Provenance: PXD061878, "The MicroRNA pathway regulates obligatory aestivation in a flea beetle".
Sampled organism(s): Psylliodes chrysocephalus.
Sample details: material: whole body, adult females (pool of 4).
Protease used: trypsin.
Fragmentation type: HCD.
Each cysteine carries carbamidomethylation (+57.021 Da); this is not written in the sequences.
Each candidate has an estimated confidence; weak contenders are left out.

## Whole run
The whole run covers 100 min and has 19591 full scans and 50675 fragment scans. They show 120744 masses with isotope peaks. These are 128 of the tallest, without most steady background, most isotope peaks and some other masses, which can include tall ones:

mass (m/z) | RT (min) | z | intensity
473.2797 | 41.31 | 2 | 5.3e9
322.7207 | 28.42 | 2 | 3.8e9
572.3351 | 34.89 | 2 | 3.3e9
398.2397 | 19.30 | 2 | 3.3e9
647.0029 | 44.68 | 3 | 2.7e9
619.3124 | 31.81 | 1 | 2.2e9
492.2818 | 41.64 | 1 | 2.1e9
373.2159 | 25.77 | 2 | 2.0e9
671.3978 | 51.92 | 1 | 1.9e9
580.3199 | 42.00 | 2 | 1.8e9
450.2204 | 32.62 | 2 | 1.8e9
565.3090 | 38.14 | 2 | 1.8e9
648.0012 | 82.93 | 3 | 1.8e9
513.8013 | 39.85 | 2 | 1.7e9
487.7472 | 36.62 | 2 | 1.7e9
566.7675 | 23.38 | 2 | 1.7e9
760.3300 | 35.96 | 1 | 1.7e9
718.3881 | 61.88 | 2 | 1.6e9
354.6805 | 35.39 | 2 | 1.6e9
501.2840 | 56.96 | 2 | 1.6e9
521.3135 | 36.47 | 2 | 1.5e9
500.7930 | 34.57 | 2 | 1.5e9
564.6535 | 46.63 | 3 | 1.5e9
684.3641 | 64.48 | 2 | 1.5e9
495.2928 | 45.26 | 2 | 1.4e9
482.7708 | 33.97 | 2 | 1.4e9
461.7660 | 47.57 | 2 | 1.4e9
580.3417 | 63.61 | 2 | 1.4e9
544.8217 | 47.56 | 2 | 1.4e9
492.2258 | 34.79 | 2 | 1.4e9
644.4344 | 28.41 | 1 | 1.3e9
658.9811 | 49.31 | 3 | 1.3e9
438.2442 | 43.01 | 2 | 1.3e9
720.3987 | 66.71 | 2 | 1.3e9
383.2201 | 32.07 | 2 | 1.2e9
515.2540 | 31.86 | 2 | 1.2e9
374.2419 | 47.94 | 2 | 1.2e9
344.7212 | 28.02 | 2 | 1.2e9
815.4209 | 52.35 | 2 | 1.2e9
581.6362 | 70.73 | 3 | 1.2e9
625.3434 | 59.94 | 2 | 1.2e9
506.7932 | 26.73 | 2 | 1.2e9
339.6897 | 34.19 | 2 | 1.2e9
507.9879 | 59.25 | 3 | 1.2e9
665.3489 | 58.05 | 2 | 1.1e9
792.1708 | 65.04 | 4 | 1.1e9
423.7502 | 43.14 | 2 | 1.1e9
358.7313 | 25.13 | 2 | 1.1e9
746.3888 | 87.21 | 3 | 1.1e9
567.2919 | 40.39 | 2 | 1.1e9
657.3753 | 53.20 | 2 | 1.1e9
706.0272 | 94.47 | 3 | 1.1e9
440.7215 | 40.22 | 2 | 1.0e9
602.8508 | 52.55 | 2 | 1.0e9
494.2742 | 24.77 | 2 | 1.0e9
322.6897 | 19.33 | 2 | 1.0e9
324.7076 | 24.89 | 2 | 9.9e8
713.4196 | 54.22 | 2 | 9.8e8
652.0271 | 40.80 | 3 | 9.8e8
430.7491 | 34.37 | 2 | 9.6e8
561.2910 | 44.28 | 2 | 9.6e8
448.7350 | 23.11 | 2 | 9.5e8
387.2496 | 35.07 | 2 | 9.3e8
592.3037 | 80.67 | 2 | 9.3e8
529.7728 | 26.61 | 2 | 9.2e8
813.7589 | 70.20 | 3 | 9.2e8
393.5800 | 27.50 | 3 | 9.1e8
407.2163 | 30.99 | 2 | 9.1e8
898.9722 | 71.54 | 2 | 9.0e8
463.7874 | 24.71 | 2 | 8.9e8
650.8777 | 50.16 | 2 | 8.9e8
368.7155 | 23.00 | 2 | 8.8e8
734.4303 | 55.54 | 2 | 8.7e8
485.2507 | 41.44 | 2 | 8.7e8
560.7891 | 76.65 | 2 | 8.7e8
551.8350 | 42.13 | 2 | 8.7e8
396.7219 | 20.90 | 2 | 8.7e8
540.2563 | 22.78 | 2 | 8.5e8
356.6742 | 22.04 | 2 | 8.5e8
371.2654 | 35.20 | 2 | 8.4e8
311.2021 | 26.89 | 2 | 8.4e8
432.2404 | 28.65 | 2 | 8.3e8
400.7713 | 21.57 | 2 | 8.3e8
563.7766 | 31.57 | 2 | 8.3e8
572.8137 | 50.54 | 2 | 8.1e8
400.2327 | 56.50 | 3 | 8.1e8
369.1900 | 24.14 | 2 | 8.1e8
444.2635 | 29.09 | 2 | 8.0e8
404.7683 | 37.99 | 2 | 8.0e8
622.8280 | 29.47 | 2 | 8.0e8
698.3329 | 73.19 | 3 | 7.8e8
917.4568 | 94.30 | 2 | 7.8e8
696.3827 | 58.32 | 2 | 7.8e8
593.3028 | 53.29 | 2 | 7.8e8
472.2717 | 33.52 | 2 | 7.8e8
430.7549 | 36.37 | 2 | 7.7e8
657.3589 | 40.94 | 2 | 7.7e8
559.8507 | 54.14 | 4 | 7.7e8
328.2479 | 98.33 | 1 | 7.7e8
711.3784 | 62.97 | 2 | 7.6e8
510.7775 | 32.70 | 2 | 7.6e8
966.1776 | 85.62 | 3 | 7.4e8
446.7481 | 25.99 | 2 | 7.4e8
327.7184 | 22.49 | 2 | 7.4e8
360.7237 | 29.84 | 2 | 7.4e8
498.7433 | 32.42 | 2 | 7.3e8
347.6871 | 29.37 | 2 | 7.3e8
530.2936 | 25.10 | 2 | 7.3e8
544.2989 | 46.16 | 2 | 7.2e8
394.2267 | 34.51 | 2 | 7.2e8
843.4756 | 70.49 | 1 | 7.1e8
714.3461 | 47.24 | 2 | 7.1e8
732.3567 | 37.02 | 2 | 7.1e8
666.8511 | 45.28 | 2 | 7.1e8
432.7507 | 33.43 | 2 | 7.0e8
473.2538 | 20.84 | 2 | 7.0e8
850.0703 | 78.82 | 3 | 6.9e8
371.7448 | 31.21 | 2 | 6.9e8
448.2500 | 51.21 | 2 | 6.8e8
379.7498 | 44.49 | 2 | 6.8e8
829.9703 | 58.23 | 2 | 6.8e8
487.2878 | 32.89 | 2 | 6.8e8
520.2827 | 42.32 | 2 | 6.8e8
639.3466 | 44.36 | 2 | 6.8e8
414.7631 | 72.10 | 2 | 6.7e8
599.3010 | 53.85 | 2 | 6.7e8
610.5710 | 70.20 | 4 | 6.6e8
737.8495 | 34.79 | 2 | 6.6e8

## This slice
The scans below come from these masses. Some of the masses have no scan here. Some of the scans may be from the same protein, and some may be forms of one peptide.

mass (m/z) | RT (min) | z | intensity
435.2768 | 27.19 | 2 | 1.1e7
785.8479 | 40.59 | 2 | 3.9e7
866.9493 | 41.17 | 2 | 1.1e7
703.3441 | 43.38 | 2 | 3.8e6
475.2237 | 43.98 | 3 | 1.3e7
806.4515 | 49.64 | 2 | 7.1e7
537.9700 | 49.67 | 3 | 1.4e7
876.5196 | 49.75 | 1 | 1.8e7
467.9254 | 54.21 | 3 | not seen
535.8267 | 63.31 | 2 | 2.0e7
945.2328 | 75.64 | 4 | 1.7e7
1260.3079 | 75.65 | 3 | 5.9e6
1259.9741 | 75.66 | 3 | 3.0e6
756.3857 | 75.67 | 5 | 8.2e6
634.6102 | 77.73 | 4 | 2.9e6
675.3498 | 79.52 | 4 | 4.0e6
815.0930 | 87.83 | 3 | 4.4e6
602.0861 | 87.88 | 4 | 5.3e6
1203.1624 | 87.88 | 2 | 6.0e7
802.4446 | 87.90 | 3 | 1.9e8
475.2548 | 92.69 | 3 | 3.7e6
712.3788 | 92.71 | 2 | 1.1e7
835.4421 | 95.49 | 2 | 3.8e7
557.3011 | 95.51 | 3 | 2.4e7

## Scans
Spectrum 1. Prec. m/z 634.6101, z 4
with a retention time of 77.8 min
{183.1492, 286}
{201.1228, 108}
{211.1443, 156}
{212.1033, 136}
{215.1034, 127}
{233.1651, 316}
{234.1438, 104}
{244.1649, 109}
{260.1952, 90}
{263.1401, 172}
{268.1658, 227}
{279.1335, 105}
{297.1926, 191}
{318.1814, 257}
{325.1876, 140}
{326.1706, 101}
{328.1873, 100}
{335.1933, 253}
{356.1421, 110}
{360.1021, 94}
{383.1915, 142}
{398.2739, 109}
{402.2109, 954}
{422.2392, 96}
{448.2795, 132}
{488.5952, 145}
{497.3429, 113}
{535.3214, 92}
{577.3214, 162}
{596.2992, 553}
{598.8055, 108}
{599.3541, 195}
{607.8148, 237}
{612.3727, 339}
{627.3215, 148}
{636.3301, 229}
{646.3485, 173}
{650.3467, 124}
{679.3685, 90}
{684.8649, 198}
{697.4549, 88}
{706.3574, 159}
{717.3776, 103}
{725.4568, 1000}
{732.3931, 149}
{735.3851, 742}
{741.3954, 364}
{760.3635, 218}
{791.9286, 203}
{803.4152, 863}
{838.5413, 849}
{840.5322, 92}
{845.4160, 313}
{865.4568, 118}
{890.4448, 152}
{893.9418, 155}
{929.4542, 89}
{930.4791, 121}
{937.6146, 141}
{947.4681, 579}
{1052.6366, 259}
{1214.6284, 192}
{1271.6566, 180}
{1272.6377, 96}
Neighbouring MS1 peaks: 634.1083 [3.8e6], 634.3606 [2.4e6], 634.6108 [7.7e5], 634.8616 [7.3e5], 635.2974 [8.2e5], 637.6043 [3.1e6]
Top candidate: KLGVVDLLVDPLGPGLGSPEEITSK via the M+2 peak [99%]
From: Trifunctional enzyme subunit alpha, mitochondrial (PSYICH_LOCUS4018, A0A9P0CMP8)
Peaks accounted for:
183.1492  internal PL-CO
211.1443  internal PL
212.1033  internal GPG
215.1034  internal VD
234.1438  y2
268.1658  internal PLG
325.1876  internal LGPG
326.1706  internal DPL
328.1873  internal VDL
335.1933  y3
383.1915  internal DPLG
398.2739  b4
402.2109  y7++
422.2392  internal PLGPG
448.2795  y4
497.3429  b5
535.3214  internal PLGPGL
577.3214  y5
598.8055  y12-H2O++
607.8148  y12++
612.3727  b6
627.3215  y13-H2O++
636.3301  y13++
706.3574  y6
725.4568  b7
732.3931  y15-H2O++
741.3954  y15++
803.4152  y7
838.5413  b8
890.4448  y8
929.4542  y9-H2O
937.6146  b9
947.4681  y9
1052.6366  b10
1214.6284  y12
1271.6566  y13

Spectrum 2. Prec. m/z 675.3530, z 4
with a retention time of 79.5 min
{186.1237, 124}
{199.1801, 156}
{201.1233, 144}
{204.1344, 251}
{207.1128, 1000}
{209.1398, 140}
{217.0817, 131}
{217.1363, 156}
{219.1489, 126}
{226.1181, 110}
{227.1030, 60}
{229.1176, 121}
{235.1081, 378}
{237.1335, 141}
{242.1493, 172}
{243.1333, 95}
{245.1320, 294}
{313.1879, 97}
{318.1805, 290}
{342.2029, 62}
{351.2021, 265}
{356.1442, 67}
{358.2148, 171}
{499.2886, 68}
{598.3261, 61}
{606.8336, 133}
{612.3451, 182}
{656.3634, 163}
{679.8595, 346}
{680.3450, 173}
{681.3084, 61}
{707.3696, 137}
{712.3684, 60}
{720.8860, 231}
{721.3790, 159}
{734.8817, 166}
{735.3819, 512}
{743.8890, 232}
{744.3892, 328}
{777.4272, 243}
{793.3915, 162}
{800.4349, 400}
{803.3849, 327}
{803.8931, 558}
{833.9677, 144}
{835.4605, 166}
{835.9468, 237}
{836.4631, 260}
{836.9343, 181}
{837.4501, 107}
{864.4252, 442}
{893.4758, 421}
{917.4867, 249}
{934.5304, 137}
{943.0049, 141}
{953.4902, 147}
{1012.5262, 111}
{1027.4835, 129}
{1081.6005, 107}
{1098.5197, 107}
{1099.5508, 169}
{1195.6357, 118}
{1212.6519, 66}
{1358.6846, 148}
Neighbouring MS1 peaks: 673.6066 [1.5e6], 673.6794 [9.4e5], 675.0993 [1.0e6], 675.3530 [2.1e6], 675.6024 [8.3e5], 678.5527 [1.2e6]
Top candidate: SFMDKALAYALQYNFVKDQIFGK via the M+1 peak [99%]
From: Trifunctional enzyme subunit alpha, mitochondrial (PSYICH_LOCUS4018, A0A9P0CMP8)
Peaks accounted for:
186.1237  y2-H2O
204.1344  y2
207.1128  a2
235.1081  b2
242.1493  internal LQ
313.1879  internal ALQ
318.1805  internal IFG
351.2021  y3
598.3261  y10++
679.8595  y11++
707.3696  y6
734.8817  y12-H2O++
735.3819  y12-NH3++
743.8890  y12++
744.3892  y12++ iso1
793.3915  b7
800.4349  y13++
835.4605  y7
835.9468  y14++
836.4631  y7 iso1
864.4252  b8
917.4867  y15++
934.5304  y8
1027.4835  b9
1081.6005  y9
1098.5197  b10
1195.6357  y10
1358.6846  y11

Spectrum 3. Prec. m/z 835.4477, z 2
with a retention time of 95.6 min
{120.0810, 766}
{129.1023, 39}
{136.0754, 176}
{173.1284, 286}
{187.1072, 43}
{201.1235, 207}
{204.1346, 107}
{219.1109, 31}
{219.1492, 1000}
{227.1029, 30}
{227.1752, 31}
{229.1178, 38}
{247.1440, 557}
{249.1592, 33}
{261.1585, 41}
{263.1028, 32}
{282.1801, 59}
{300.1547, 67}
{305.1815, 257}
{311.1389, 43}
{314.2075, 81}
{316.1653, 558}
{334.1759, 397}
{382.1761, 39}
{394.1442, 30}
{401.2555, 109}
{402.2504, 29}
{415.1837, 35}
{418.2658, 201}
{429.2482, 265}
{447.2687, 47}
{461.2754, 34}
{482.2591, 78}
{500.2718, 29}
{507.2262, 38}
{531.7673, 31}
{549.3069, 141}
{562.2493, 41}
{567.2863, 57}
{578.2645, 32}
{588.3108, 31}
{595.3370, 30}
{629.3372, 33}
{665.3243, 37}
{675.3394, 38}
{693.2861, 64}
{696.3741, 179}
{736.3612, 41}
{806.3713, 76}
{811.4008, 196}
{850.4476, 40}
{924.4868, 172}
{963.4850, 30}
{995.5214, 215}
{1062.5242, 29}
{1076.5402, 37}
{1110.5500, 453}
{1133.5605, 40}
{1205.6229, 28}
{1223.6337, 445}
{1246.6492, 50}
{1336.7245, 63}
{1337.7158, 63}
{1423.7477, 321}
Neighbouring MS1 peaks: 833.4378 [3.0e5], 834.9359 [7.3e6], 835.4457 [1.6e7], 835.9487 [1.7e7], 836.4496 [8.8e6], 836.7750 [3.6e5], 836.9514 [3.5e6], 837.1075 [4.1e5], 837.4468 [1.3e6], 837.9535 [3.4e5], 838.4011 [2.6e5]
Top candidate: FVSILDALDFMLTGK [99%]
From: Trifunctional enzyme subunit alpha, mitochondrial (PSYICH_LOCUS4018, A0A9P0CMP8)
Peaks accounted for:
120.0810  imm. F
129.1023  y1-H2O
173.1284  internal SI-CO
187.1072  y2-NH3
201.1235  internal SI
204.1346  y2
219.1492  a2
227.1752  internal IL
229.1178  internal LD
247.1440  b2
263.1028  internal DF
300.1547  internal LDA
305.1815  y3
314.2075  internal SIL
316.1653  b3-H2O
334.1759  b3
394.1442  internal DFM
415.1837  internal DALD
418.2658  y4
429.2482  b4-H2O
507.2262  internal LDFM
549.3069  y5
696.3741  y6
811.4008  y7
924.4868  y8
995.5214  y9
1110.5500  y10
1205.6229  y11-H2O
1223.6337  y11
1336.7245  y12
1423.7477  y13

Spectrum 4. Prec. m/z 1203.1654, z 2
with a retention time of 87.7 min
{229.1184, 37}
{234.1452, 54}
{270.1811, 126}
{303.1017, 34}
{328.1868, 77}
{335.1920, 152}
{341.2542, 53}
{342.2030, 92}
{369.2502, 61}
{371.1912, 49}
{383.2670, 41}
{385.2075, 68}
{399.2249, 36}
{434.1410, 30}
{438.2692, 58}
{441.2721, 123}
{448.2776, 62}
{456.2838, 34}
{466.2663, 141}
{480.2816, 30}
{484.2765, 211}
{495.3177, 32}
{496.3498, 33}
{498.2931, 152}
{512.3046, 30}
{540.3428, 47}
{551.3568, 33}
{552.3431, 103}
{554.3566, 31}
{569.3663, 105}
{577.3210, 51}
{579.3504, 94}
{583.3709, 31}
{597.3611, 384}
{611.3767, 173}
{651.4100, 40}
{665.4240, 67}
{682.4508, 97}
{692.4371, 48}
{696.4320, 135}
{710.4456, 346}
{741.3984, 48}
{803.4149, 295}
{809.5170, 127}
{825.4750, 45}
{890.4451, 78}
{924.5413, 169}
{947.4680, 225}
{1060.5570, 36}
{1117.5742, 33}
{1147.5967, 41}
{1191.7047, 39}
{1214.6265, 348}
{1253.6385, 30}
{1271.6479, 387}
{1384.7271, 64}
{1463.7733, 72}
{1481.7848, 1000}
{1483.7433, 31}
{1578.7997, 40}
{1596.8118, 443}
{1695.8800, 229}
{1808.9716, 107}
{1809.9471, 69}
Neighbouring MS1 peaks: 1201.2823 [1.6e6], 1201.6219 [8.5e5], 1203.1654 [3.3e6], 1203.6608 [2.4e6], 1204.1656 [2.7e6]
Top candidate: LGVVDLLVDPLGPGLGSPEEITSK [99%]
From: Trifunctional enzyme subunit alpha, mitochondrial (PSYICH_LOCUS4018, A0A9P0CMP8)
Peaks accounted for:
229.1184  internal DL
234.1452  y2
270.1811  b3
328.1868  internal VDL
335.1920  y3
341.2542  a4
342.2030  internal DLL
369.2502  b4
371.1912  internal GVVD
441.2721  internal VDLL
448.2776  y4
456.2838  a5
466.2663  b5-H2O
484.2765  b5
569.3663  a6
577.3210  y5
579.3504  b6-H2O
597.3611  b6
682.4508  a7
692.4371  b7-H2O
710.4456  b7
741.3984  y15++
803.4149  y7
809.5170  b8
890.4451  y8
924.5413  b9
947.4680  y9
1060.5570  y10
1117.5742  y11
1191.7047  b12
1214.6265  y12
1253.6385  y13-H2O
1271.6479  y13
1384.7271  y14
1463.7733  y15-H2O
1481.7848  y15
1578.7997  y16-H2O
1596.8118  y16
1695.8800  y17
1808.9716  y18

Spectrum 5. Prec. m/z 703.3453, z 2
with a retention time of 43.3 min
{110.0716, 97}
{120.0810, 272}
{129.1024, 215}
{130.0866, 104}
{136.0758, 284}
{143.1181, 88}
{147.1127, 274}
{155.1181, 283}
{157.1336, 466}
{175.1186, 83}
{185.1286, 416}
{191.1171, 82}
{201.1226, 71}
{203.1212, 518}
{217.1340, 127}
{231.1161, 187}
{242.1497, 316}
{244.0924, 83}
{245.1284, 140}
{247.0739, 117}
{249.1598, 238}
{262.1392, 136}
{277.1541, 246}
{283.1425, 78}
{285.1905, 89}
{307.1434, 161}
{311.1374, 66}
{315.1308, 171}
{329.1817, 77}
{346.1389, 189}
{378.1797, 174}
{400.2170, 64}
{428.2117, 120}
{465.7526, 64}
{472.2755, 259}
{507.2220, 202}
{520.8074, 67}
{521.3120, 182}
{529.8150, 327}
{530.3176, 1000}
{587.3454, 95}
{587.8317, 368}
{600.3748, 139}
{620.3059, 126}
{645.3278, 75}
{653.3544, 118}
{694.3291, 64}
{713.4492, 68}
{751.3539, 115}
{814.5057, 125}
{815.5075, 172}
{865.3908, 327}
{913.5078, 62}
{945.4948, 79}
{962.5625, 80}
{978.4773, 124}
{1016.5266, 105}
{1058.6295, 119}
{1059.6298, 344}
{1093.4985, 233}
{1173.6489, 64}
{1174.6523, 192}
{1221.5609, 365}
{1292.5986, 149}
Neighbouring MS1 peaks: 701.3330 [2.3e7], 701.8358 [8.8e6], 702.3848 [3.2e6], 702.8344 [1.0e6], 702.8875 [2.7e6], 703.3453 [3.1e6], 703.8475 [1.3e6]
Top candidate: IAGADINMLEACK [99%]
From: Trifunctional enzyme subunit alpha, mitochondrial (PSYICH_LOCUS4018, A0A9P0CMP8)
Peaks accounted for:
129.1024  y1-H2O
130.0866  y1-NH3
147.1127  y1
157.1336  a2
185.1286  b2
242.1497  b3
244.0924  internal GAD
307.1434  y2
315.1308  internal AGAD
378.1797  y3
400.2170  a5
428.2117  b5
507.2220  y4
620.3059  y5
751.3539  y6
865.3908  y7
978.4773  y8
1093.4985  y9
1221.5609  y11
1292.5986  y12

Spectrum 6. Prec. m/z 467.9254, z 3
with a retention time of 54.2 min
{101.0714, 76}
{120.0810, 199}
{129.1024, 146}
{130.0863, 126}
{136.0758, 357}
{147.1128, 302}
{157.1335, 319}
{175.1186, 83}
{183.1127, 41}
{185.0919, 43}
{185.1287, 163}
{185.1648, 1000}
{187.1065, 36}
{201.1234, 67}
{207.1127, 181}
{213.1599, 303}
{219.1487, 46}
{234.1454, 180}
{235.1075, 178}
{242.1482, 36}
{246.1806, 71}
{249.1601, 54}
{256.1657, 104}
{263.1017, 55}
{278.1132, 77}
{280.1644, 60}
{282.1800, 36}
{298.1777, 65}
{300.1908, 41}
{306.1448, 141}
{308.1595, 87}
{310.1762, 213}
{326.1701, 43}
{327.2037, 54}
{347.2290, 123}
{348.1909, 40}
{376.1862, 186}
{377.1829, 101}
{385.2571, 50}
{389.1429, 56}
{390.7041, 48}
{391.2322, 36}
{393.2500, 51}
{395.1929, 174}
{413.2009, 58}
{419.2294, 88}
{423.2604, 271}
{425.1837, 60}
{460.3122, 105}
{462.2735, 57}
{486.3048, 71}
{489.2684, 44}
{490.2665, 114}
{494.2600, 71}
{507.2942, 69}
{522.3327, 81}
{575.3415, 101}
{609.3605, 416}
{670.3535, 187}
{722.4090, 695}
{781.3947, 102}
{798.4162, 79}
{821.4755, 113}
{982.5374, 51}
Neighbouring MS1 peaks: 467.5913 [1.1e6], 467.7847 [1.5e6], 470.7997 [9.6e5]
Top candidate: ALAYALQYNFVK via the M+1 peak [99%]
From: Trifunctional enzyme subunit alpha, mitochondrial (PSYICH_LOCUS4018, A0A9P0CMP8)
Peaks accounted for:
101.0714  imm. Q
120.0810  imm. F
129.1024  y1-H2O
130.0863  y1-NH3
136.0758  imm. Y
147.1128  y1
157.1335  a2
185.1287  b2
246.1806  y2
256.1657  b3
306.1448  internal AYA
348.1909  internal LAY
391.2322  a4
393.2500  y3
419.2294  b4
425.1837  internal YNF
462.2735  a5
490.2665  b5
507.2942  y4
670.3535  y5
781.3947  y6-NH3
798.4162  y6
982.5374  y8

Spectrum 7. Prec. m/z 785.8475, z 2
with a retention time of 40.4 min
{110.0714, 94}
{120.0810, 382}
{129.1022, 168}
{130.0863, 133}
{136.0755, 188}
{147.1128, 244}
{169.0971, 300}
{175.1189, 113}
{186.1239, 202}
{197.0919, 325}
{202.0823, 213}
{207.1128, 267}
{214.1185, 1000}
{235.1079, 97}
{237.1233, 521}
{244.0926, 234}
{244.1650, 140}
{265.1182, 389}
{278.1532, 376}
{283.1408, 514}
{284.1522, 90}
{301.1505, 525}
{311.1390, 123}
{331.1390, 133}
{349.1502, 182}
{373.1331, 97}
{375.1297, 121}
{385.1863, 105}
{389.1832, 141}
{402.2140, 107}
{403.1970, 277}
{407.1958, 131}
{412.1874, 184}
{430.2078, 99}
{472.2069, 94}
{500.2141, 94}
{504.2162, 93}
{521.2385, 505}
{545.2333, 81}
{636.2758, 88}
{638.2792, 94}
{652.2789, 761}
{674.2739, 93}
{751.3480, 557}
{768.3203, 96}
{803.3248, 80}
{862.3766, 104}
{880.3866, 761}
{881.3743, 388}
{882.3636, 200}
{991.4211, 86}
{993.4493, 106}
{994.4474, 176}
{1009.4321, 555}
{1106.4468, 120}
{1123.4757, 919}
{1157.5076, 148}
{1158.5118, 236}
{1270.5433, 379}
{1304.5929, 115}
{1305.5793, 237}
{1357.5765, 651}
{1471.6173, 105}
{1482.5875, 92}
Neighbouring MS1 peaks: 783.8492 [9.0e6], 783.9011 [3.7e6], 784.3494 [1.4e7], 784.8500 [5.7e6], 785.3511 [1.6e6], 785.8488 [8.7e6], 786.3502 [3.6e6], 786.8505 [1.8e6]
Top candidate: VNSFNEEVMNEMK [99%]
From: Trifunctional enzyme subunit alpha, mitochondrial (PSYICH_LOCUS4018, A0A9P0CMP8)
Peaks accounted for:
120.0810  imm. F
129.1022  y1-H2O
130.0863  y1-NH3
147.1128  y1
186.1239  a2
197.0919  b2-NH3
202.0823  internal NS
207.1128  internal SF-CO
214.1185  b2
235.1079  internal SF
244.0926  internal NE
278.1532  y2
283.1408  b3-H2O
301.1505  b3
331.1390  internal NSF-H2O
349.1502  internal NSF
373.1331  internal NEE
389.1832  y3-H2O
407.1958  y3
430.2078  b4-H2O
472.2069  internal NEEV
504.2162  y4-NH3
521.2385  y4
545.2333  b5-NH3
652.2789  y5
674.2739  b6-NH3
751.3480  y6
803.3248  b7-NH3
862.3766  y7-H2O
880.3866  y7
991.4211  y8-H2O
1009.4321  y8
1106.4468  y9-NH3
1123.4757  y9
1270.5433  y10
1357.5765  y11
1471.6173  y12

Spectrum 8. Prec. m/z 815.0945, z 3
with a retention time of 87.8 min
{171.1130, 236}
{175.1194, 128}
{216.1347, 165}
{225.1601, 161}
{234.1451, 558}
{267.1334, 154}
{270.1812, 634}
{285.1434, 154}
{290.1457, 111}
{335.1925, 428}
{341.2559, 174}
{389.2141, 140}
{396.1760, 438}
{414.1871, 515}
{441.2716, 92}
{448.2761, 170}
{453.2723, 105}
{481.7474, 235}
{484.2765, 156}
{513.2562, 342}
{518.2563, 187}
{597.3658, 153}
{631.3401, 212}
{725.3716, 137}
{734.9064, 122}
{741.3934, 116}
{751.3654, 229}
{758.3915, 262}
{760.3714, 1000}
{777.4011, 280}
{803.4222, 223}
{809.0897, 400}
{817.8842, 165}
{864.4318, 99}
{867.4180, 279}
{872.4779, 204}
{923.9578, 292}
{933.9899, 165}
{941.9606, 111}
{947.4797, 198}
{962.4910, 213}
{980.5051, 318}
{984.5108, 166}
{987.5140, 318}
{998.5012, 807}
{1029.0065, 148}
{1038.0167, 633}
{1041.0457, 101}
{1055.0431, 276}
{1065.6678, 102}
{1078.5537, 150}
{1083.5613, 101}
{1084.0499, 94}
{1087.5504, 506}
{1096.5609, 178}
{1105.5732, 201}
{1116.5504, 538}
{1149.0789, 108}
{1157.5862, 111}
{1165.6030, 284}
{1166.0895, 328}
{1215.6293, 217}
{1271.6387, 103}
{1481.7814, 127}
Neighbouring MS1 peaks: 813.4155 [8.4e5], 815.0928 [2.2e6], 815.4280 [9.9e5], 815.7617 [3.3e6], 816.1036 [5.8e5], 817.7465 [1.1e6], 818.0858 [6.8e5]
Against scan 4, this peptide measures about 37.95 Da heavier. Shared peaks include scan 4's y2, y3, y4, y7, y9, y13, y15 and y15++. Moved by the same mass: that scan's b9 to 962.4910.
Top candidate: LGVVDLLVDPLGPGLGSPEEITSK, carrying a calcium ion in place of two protons (+37.947 Da) at an undetermined site [90%]
From: Trifunctional enzyme subunit alpha, mitochondrial (PSYICH_LOCUS4018, A0A9P0CMP8)
Peaks accounted for:
171.1130  b2
216.1347  y2-H2O
234.1451  y2
270.1812  b3
335.1925  y3
441.2716  internal VDLL
448.2761  y4
484.2765  b5
597.3658  b6
725.3716  y21+++
741.3934  y15++
758.3915  y22+++
777.4011  y23+++
803.4222  y7
809.0897  precursor-H2O+++
817.8842  y16++
867.4180  y17++
923.9578  y18++
947.4797  y9
962.4910  b9
980.5051  y19++
1029.0065  y20-H2O++
1038.0167  y20++
1078.5537  y21-H2O++
1087.5504  y21++
1165.6030  y23++
1271.6387  y13
1481.7814  y15

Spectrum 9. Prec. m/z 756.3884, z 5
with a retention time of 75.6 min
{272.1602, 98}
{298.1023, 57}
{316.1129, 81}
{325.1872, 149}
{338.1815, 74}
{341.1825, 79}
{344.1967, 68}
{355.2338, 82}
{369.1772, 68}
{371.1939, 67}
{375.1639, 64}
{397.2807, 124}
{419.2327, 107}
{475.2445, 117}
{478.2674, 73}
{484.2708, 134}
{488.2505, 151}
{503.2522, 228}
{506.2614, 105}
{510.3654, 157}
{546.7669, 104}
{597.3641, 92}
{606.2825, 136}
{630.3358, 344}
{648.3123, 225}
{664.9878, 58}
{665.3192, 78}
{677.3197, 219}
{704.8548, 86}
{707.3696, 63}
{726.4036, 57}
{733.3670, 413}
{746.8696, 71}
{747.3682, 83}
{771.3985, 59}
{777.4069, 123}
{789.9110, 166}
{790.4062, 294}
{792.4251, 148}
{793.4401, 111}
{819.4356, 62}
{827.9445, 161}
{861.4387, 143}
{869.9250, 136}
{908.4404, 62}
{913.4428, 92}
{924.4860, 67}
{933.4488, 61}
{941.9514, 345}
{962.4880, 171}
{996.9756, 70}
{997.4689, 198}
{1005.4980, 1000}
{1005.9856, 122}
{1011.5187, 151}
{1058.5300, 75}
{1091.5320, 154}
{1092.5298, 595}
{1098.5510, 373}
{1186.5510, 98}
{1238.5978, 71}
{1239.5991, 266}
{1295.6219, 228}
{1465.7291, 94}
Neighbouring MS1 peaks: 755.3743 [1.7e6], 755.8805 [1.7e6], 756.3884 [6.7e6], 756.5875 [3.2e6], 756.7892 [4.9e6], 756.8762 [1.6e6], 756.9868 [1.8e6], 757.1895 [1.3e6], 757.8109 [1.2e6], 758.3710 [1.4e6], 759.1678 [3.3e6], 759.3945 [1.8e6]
Top candidate: ILQEIENSNKPFVAAIQGSCLGLGFETALAMHYR [99%]
From: Trifunctional enzyme subunit alpha, mitochondrial (PSYICH_LOCUS4018, A0A9P0CMP8)
Peaks accounted for:
338.1815  y2
344.1967  internal PFV
355.2338  b3
371.1939  internal LQE
475.2445  y3
484.2708  b4
597.3641  b5
606.2825  y4
648.3123  y11++
677.3197  y5
704.8548  y12++
707.3696  b12++
726.4036  b6
733.3670  y13++
789.9110  y14++
790.4062  y6
792.4251  b14++
819.4356  b15-NH3++
827.9445  b15++
861.4387  y7
869.9250  y15++
913.4428  y16++
933.4488  y17-NH3++
941.9514  y17++
962.4880  y8
996.9756  y18-H2O++
997.4689  y18-NH3++
1005.9856  y18++
1091.5320  y9
1238.5978  y10
1295.6219  y11
1465.7291  y13
Probable co-eluting peptide: EADVSSMLDTLGFK (2+), giving b3 316.1129, y8 924.4860, y9 1011.5187, y10 1098.5510

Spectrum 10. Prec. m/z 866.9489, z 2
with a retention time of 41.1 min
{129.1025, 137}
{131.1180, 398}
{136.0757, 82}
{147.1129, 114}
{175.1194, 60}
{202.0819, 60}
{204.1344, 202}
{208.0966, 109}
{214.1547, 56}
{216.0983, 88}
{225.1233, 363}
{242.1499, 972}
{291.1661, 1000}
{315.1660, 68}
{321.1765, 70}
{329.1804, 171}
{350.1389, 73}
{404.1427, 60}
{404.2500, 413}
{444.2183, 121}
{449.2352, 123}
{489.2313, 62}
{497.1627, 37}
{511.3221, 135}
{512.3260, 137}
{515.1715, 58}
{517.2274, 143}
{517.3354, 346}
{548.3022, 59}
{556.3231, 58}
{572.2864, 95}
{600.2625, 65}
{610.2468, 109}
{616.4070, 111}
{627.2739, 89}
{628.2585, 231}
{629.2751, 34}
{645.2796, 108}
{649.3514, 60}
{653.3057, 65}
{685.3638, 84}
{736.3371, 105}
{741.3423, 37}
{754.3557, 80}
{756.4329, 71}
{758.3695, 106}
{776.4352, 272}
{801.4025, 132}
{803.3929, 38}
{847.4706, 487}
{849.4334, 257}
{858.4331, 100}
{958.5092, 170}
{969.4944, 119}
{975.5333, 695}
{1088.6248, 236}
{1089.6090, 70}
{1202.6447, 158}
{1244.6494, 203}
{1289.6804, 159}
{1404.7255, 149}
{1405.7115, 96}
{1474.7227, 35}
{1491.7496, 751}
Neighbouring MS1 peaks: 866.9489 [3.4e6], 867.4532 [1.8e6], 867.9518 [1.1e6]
Top candidate: IQSDSNIQACVLISGK [99%]
From: Trifunctional enzyme subunit alpha, mitochondrial (PSYICH_LOCUS4018, A0A9P0CMP8)
Peaks accounted for:
129.1025  y1-H2O
147.1129  y1
202.0819  internal SN
204.1344  y2
214.1547  a2
216.0983  internal QS
225.1233  b2-NH3
242.1499  b2
291.1661  y3
315.1660  internal SNI
329.1804  b3
404.1427  internal SDSN
404.2500  y4
517.3354  y5
616.4070  y6
627.2739  b6-H2O
628.2585  b6-NH3
645.2796  b6
741.3423  b7-NH3
758.3695  b7
776.4352  y7
801.4025  y15-H2O++
847.4706  y8
858.4331  precursor-NH3++
958.5092  y9-NH3
975.5333  y9
1088.6248  y10
1202.6447  y11
1289.6804  y12
1404.7255  y13
1474.7227  y14-NH3
1491.7496  y14

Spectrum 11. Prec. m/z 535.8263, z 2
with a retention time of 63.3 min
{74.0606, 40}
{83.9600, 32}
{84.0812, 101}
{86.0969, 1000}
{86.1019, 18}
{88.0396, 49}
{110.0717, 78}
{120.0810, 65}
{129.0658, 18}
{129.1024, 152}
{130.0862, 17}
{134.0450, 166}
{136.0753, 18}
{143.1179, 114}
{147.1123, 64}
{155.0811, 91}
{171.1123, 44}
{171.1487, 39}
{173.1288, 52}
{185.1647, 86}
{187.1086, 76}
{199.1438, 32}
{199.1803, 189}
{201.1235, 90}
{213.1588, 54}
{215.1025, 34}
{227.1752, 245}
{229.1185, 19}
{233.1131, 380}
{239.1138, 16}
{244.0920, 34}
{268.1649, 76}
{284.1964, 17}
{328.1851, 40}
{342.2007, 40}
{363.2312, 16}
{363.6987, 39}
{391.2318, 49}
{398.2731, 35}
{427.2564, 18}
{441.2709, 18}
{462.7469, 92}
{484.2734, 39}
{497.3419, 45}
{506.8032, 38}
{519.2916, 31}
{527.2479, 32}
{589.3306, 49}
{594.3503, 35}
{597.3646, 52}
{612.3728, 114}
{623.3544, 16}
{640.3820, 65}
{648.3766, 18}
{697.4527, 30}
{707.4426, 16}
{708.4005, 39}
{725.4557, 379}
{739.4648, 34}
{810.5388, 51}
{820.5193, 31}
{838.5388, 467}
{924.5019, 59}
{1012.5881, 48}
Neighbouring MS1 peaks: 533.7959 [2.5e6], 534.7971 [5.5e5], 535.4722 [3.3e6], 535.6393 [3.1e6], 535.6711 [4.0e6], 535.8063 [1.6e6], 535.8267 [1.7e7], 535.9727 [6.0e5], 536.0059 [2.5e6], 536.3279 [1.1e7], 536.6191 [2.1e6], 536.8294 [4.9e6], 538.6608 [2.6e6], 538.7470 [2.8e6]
Top candidate: KLGVVDLLVD [99%]
From: Trifunctional enzyme subunit alpha, mitochondrial (PSYICH_LOCUS4018, A0A9P0CMP8)
Peaks accounted for:
84.0812  imm. K-NH3
86.0969  imm. L/I
88.0396  imm. D
134.0450  y1
143.1179  internal LG-CO
171.1123  internal LG
171.1487  internal VV-CO
185.1647  internal LV-CO
199.1438  internal VV
199.1803  internal LL-CO
201.1235  internal DL-CO
213.1588  internal LV
215.1025  y2-H2O
227.1752  internal LL
229.1185  internal DL
233.1131  y2
328.1851  y3-H2O
342.2007  internal DLL
363.2312  b7++
398.2731  b4
427.2564  internal VVDL
441.2709  y4-H2O
497.3419  b5
612.3728  b6
707.4426  b7-H2O
725.4557  b7
810.5388  a8
838.5388  b8

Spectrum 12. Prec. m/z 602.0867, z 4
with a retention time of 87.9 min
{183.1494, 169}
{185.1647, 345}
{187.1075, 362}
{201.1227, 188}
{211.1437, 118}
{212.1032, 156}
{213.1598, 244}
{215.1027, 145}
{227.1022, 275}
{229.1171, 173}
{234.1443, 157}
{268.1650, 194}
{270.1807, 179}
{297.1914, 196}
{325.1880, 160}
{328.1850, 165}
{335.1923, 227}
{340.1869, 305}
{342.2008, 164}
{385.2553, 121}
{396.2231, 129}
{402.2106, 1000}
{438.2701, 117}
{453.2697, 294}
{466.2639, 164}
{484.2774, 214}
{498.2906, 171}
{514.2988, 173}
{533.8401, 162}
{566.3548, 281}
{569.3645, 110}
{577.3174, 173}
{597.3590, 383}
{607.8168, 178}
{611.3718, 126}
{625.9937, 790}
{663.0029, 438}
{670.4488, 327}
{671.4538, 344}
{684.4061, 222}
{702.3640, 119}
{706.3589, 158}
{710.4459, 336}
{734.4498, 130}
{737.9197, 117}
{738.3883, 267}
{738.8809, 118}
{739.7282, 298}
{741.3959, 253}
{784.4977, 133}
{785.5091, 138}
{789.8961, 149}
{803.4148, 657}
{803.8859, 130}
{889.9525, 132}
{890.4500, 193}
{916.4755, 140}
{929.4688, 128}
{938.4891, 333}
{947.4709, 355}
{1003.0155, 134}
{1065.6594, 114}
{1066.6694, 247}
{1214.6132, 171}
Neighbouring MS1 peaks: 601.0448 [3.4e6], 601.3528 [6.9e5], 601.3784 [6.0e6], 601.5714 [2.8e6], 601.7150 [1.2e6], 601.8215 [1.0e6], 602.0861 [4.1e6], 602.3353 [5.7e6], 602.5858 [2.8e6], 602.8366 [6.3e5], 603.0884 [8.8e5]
The same neutral mass as scan 4, in a different charge state and at about the same time. Shared peaks include that scan's y2, y3, y5, y7, y8, y9, y12 and y15++.
Top candidate: LGVVDLLVDPLGPGLGSPEEITSK [99%]
From: Trifunctional enzyme subunit alpha, mitochondrial (PSYICH_LOCUS4018, A0A9P0CMP8)
Peaks accounted for:
212.1032  internal GPG
234.1443  y2
270.1807  b3
325.1880  internal LGPG
328.1850  internal VDL
335.1923  y3
342.2008  internal DLL
402.2106  y7++
466.2639  b5-H2O
484.2774  b5
569.3645  a6
577.3174  y5
597.3590  b6
607.8168  y12++
706.3589  y6
710.4459  b7
741.3959  y15++
789.8961  y16-H2O++
803.4148  y7
890.4500  y8
929.4688  y9-H2O
947.4709  y9
1214.6132  y12
Probable co-eluting peptide: GIPELLIPALNPLILSK (3+), giving b3 268.1650, y6 670.4488, y7 784.4977, y10 1065.6594

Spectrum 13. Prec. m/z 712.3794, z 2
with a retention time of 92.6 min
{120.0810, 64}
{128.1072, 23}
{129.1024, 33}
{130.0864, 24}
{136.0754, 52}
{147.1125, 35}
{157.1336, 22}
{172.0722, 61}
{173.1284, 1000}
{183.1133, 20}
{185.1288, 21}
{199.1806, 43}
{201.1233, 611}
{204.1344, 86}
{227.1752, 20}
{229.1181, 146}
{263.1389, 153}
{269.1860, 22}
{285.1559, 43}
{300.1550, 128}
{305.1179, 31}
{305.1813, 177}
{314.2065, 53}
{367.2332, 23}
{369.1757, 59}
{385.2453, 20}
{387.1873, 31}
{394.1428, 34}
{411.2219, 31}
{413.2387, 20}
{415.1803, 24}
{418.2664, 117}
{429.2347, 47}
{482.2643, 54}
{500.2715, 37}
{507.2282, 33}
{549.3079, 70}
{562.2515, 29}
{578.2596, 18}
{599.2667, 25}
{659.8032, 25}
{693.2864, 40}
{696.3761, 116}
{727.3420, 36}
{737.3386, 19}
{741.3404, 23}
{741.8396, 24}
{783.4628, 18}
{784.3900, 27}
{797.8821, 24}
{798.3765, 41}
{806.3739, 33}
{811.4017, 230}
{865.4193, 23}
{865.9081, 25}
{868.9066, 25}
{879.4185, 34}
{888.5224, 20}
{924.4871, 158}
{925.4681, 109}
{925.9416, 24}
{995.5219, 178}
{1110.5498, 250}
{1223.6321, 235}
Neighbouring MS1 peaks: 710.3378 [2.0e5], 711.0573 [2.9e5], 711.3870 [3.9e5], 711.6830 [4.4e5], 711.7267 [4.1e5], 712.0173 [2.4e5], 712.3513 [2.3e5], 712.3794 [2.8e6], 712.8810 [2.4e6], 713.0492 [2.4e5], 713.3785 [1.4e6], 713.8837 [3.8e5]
Compared with scan 3, the neutral mass is about 246.14 Da lighter. Recurring here: that scan's y4, y5, y6, y7, y8, y9, y10 and y11.
Top candidate: SILDALDFMLTGK [99%]
From: Trifunctional enzyme subunit alpha, mitochondrial (PSYICH_LOCUS4018, A0A9P0CMP8)
Peaks accounted for:
120.0810  imm. F
129.1024  y1-H2O
130.0864  y1-NH3
147.1125  y1
157.1336  internal AL-CO
173.1284  a2
183.1133  b2-H2O
185.1288  internal AL
199.1806  internal IL-CO
201.1233  b2
204.1344  y2
227.1752  internal IL
229.1181  internal LD
300.1550  internal LDA
305.1813  y3
314.2065  b3
394.1428  internal DFM
411.2219  b4-H2O
413.2387  internal ILDA
415.1803  internal DALD
418.2664  y4
429.2347  b4
482.2643  b5-H2O
500.2715  b5
507.2282  internal LDFM
549.3079  y5
696.3761  y6
811.4017  y7
924.4871  y8
995.5219  y9
1110.5498  y10
1223.6321  y11

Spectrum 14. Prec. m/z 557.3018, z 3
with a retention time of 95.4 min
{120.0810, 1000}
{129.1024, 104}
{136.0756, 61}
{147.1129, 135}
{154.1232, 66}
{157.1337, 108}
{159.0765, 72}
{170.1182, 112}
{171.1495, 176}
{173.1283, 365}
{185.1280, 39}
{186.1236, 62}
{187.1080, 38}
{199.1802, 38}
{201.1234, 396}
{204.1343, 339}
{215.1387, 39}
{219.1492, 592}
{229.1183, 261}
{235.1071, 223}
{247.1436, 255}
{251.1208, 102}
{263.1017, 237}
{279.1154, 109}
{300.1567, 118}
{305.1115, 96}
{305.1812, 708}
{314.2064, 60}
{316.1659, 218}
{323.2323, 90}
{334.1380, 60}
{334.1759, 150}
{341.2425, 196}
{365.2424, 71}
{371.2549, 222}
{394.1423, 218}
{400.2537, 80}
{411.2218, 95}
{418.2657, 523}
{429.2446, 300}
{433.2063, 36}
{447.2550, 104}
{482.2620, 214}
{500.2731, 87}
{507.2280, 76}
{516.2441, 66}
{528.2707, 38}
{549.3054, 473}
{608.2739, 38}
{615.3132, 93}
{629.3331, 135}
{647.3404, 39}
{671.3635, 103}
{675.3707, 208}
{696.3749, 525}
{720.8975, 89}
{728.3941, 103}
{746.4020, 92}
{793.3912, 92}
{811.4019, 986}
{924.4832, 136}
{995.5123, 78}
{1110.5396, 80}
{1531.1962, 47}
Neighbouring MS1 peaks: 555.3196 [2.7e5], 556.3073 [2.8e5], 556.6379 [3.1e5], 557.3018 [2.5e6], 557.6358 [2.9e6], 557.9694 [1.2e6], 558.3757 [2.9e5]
Same neutral mass as scan 3, at another charge and at about the same time. Shared peaks include that scan's y3, y4, y5, y6, y7, y8, y9 and y10.
Top candidate: FVSILDALDFMLTGK [99%]
From: Trifunctional enzyme subunit alpha, mitochondrial (PSYICH_LOCUS4018, A0A9P0CMP8)
Peaks accounted for:
120.0810  imm. F
129.1024  y1-H2O
147.1129  y1
157.1337  internal AL-CO
159.0765  internal TG
185.1280  internal AL
186.1236  y2-H2O
187.1080  y2-NH3
201.1234  y4-NH3++
204.1343  y2
215.1387  internal LT
219.1492  a2
229.1183  internal LD
235.1071  internal DF-CO
247.1436  b2
251.1208  internal FM-CO
263.1017  internal DF
279.1154  internal FM
300.1567  internal LDA
305.1812  y3
314.2064  internal SIL
316.1659  b3-H2O
334.1759  b3
394.1423  internal DFM
400.2537  y4-H2O
418.2657  y4
429.2446  b4-H2O
447.2550  b4
507.2280  internal LDFM
549.3054  y5
675.3707  b6
696.3749  y6
728.3941  b7-H2O
746.4020  b7
793.3912  y7-H2O
811.4019  y7
924.4832  y8
995.5123  y9
1110.5396  y10

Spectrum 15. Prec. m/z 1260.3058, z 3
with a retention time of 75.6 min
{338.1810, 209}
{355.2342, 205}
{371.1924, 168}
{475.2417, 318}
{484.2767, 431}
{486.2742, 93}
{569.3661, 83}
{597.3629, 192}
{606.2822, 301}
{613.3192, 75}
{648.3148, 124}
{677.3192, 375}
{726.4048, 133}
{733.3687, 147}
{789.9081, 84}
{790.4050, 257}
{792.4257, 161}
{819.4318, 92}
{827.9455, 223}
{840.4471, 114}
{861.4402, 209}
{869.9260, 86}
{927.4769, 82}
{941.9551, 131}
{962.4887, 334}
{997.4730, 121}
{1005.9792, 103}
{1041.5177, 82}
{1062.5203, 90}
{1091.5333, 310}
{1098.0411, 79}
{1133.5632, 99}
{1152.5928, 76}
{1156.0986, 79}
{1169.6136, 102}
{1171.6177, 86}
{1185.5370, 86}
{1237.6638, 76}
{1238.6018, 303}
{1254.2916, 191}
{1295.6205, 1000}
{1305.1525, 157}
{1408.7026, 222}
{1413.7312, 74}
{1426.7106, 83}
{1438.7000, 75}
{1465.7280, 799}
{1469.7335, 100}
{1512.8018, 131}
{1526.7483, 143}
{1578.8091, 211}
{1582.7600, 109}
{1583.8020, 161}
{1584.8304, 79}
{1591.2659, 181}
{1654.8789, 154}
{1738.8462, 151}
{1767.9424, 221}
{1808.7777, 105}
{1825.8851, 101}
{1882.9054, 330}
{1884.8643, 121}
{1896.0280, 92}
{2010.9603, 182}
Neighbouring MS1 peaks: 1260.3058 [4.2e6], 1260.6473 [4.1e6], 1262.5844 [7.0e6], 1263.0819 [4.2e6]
Top candidate: ILQEIENSNKPFVAAIQGSCLGLGFETALAMHYR via the M+1 peak [99%]
From: Trifunctional enzyme subunit alpha, mitochondrial (PSYICH_LOCUS4018, A0A9P0CMP8)
Peaks accounted for:
338.1810  y2
355.2342  b3
371.1924  internal LQE
475.2417  y3
484.2767  b4
486.2742  internal PFVAA
569.3661  a5
597.3629  b5
606.2822  y4
648.3148  y11++
677.3192  y5
726.4048  b6
733.3687  y13++
789.9081  y14++
790.4050  y6
792.4257  b14++
819.4318  b15-NH3++
827.9455  b15++
840.4471  b7
861.4402  y7
869.9260  y15++
927.4769  b8
941.9551  y17++
962.4887  y8
997.4730  y18-NH3++
1005.9792  y18++
1041.5177  b9
1062.5203  y19++
1091.5333  y9
1098.0411  y20++
1133.5632  y21++
1152.5928  b10-NH3
1169.6136  b10
1238.6018  y10
1254.2916  precursor-NH3+++
1295.6205  y11
1305.1525  y24++
1408.7026  y12
1413.7312  b12
1465.7280  y13
1469.7335  y27++
1512.8018  b13
1526.7483  y28++
1578.8091  y14
1582.7600  y29-NH3++
1591.2659  y29++
1654.8789  b15
1738.8462  y15
1825.8851  y16
1882.9054  y17
1896.0280  b17
2010.9603  y18

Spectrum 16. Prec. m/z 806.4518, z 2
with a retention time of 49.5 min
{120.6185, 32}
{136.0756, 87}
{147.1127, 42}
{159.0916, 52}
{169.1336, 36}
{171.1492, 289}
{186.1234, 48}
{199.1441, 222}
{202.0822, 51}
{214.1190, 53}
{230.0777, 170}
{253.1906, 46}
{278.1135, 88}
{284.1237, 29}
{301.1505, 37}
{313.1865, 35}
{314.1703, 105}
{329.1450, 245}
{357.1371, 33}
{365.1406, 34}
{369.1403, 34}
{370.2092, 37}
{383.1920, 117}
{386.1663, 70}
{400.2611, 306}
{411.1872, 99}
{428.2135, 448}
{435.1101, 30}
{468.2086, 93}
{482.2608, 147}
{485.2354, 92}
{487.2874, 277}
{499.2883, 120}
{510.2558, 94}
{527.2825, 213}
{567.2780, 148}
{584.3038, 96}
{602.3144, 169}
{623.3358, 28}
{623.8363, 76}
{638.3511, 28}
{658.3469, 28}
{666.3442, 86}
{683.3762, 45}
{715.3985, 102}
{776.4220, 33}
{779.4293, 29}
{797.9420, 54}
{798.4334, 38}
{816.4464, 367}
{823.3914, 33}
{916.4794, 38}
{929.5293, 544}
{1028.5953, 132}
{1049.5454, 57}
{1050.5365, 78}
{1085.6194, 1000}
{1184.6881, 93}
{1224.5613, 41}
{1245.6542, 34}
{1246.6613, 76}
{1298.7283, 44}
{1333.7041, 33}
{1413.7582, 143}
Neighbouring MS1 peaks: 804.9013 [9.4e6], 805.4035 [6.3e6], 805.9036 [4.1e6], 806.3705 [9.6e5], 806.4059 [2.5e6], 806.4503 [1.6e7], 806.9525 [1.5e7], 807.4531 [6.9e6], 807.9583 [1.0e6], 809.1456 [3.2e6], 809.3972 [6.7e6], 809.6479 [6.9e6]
Top candidate: VVDNVGVITIDSPGVK [99%]
From: Trifunctional enzyme subunit alpha, mitochondrial (PSYICH_LOCUS4018, A0A9P0CMP8)
Peaks accounted for:
147.1127  y1
171.1492  a2
186.1234  internal NV-CO
199.1441  b2
202.0822  internal DN-CO
214.1190  internal NV
230.0777  internal DN
314.1703  b3
329.1450  internal VDN
370.2092  internal NVGV
386.1663  internal DNVG
411.1872  b4-NH3
428.2135  b4
487.2874  y5
499.2883  a5
510.2558  b5-NH3
527.2825  b5
567.2780  b6-NH3
584.3038  b6
602.3144  y6
666.3442  b7-NH3
683.3762  b7
715.3985  y7
779.4293  b8-NH3
797.9420  precursor-NH3++
798.4334  y8-H2O
816.4464  y8
929.5293  y9
1028.5953  y10
1085.6194  y11
1184.6881  y12
1298.7283  y13
1413.7582  y14

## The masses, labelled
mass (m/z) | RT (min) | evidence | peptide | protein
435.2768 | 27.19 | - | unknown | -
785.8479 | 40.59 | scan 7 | VNSFNEEVMNEMK | Trifunctional enzyme subunit alpha, mitochondrial (A0A9P0CMP8)
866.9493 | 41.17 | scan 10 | IQSDSNIQACVLISGK | Trifunctional enzyme subunit alpha, mitochondrial (A0A9P0CMP8)
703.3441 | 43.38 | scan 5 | IAGADINMLEACK | Trifunctional enzyme subunit alpha, mitochondrial (A0A9P0CMP8)
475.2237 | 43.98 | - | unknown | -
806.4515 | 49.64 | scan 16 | VVDNVGVITIDSPGVK | Trifunctional enzyme subunit alpha, mitochondrial (A0A9P0CMP8)
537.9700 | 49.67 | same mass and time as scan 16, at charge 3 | VVDNVGVITIDSPGVK | Trifunctional enzyme subunit alpha, mitochondrial (A0A9P0CMP8)
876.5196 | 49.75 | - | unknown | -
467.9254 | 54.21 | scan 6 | ALAYALQYNFVK via the M+1 peak | Trifunctional enzyme subunit alpha, mitochondrial (A0A9P0CMP8)
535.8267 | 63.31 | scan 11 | KLGVVDLLVD | Trifunctional enzyme subunit alpha, mitochondrial (A0A9P0CMP8)
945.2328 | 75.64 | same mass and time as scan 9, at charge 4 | ILQEIENSNKPFVAAIQGSCLGLGFETALAMHYR | Trifunctional enzyme subunit alpha, mitochondrial (A0A9P0CMP8)
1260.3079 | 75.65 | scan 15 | ILQEIENSNKPFVAAIQGSCLGLGFETALAMHYR via the M+1 peak | Trifunctional enzyme subunit alpha, mitochondrial (A0A9P0CMP8)
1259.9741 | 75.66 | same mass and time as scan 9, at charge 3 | ILQEIENSNKPFVAAIQGSCLGLGFETALAMHYR | Trifunctional enzyme subunit alpha, mitochondrial (A0A9P0CMP8)
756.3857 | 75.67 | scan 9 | ILQEIENSNKPFVAAIQGSCLGLGFETALAMHYR | Trifunctional enzyme subunit alpha, mitochondrial (A0A9P0CMP8)
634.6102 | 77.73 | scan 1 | KLGVVDLLVDPLGPGLGSPEEITSK via the M+2 peak | Trifunctional enzyme subunit alpha, mitochondrial (A0A9P0CMP8)
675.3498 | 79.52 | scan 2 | SFMDKALAYALQYNFVKDQIFGK via the M+1 peak | Trifunctional enzyme subunit alpha, mitochondrial (A0A9P0CMP8)
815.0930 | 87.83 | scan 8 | LGVVDLLVDPLGPGLGSPEEITSK, carrying a calcium ion in place of two protons (+37.947 Da) at an undetermined site | Trifunctional enzyme subunit alpha, mitochondrial (A0A9P0CMP8)
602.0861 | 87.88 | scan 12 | LGVVDLLVDPLGPGLGSPEEITSK | Trifunctional enzyme subunit alpha, mitochondrial (A0A9P0CMP8)
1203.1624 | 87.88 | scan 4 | LGVVDLLVDPLGPGLGSPEEITSK | Trifunctional enzyme subunit alpha, mitochondrial (A0A9P0CMP8)
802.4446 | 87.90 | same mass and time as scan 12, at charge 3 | LGVVDLLVDPLGPGLGSPEEITSK | Trifunctional enzyme subunit alpha, mitochondrial (A0A9P0CMP8)
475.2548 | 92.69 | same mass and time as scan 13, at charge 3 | SILDALDFMLTGK | Trifunctional enzyme subunit alpha, mitochondrial (A0A9P0CMP8)
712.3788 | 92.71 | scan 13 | SILDALDFMLTGK | Trifunctional enzyme subunit alpha, mitochondrial (A0A9P0CMP8)
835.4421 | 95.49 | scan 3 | FVSILDALDFMLTGK | Trifunctional enzyme subunit alpha, mitochondrial (A0A9P0CMP8)
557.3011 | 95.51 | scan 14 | FVSILDALDFMLTGK | Trifunctional enzyme subunit alpha, mitochondrial (A0A9P0CMP8)

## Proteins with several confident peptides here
- Scans 1, 2, 3, 4, 5, 6, 7, 8, 9, 10, 11, 12, 13, 14, 15 and 16: 12 peptides of Trifunctional enzyme subunit alpha, mitochondrial (PSYICH_LOCUS4018, A0A9P0CMP8). These scans cover residues 40-68, 74-89, 94-106, 121-154, 186-200, 209-233 and 258-280 of its 758 residues.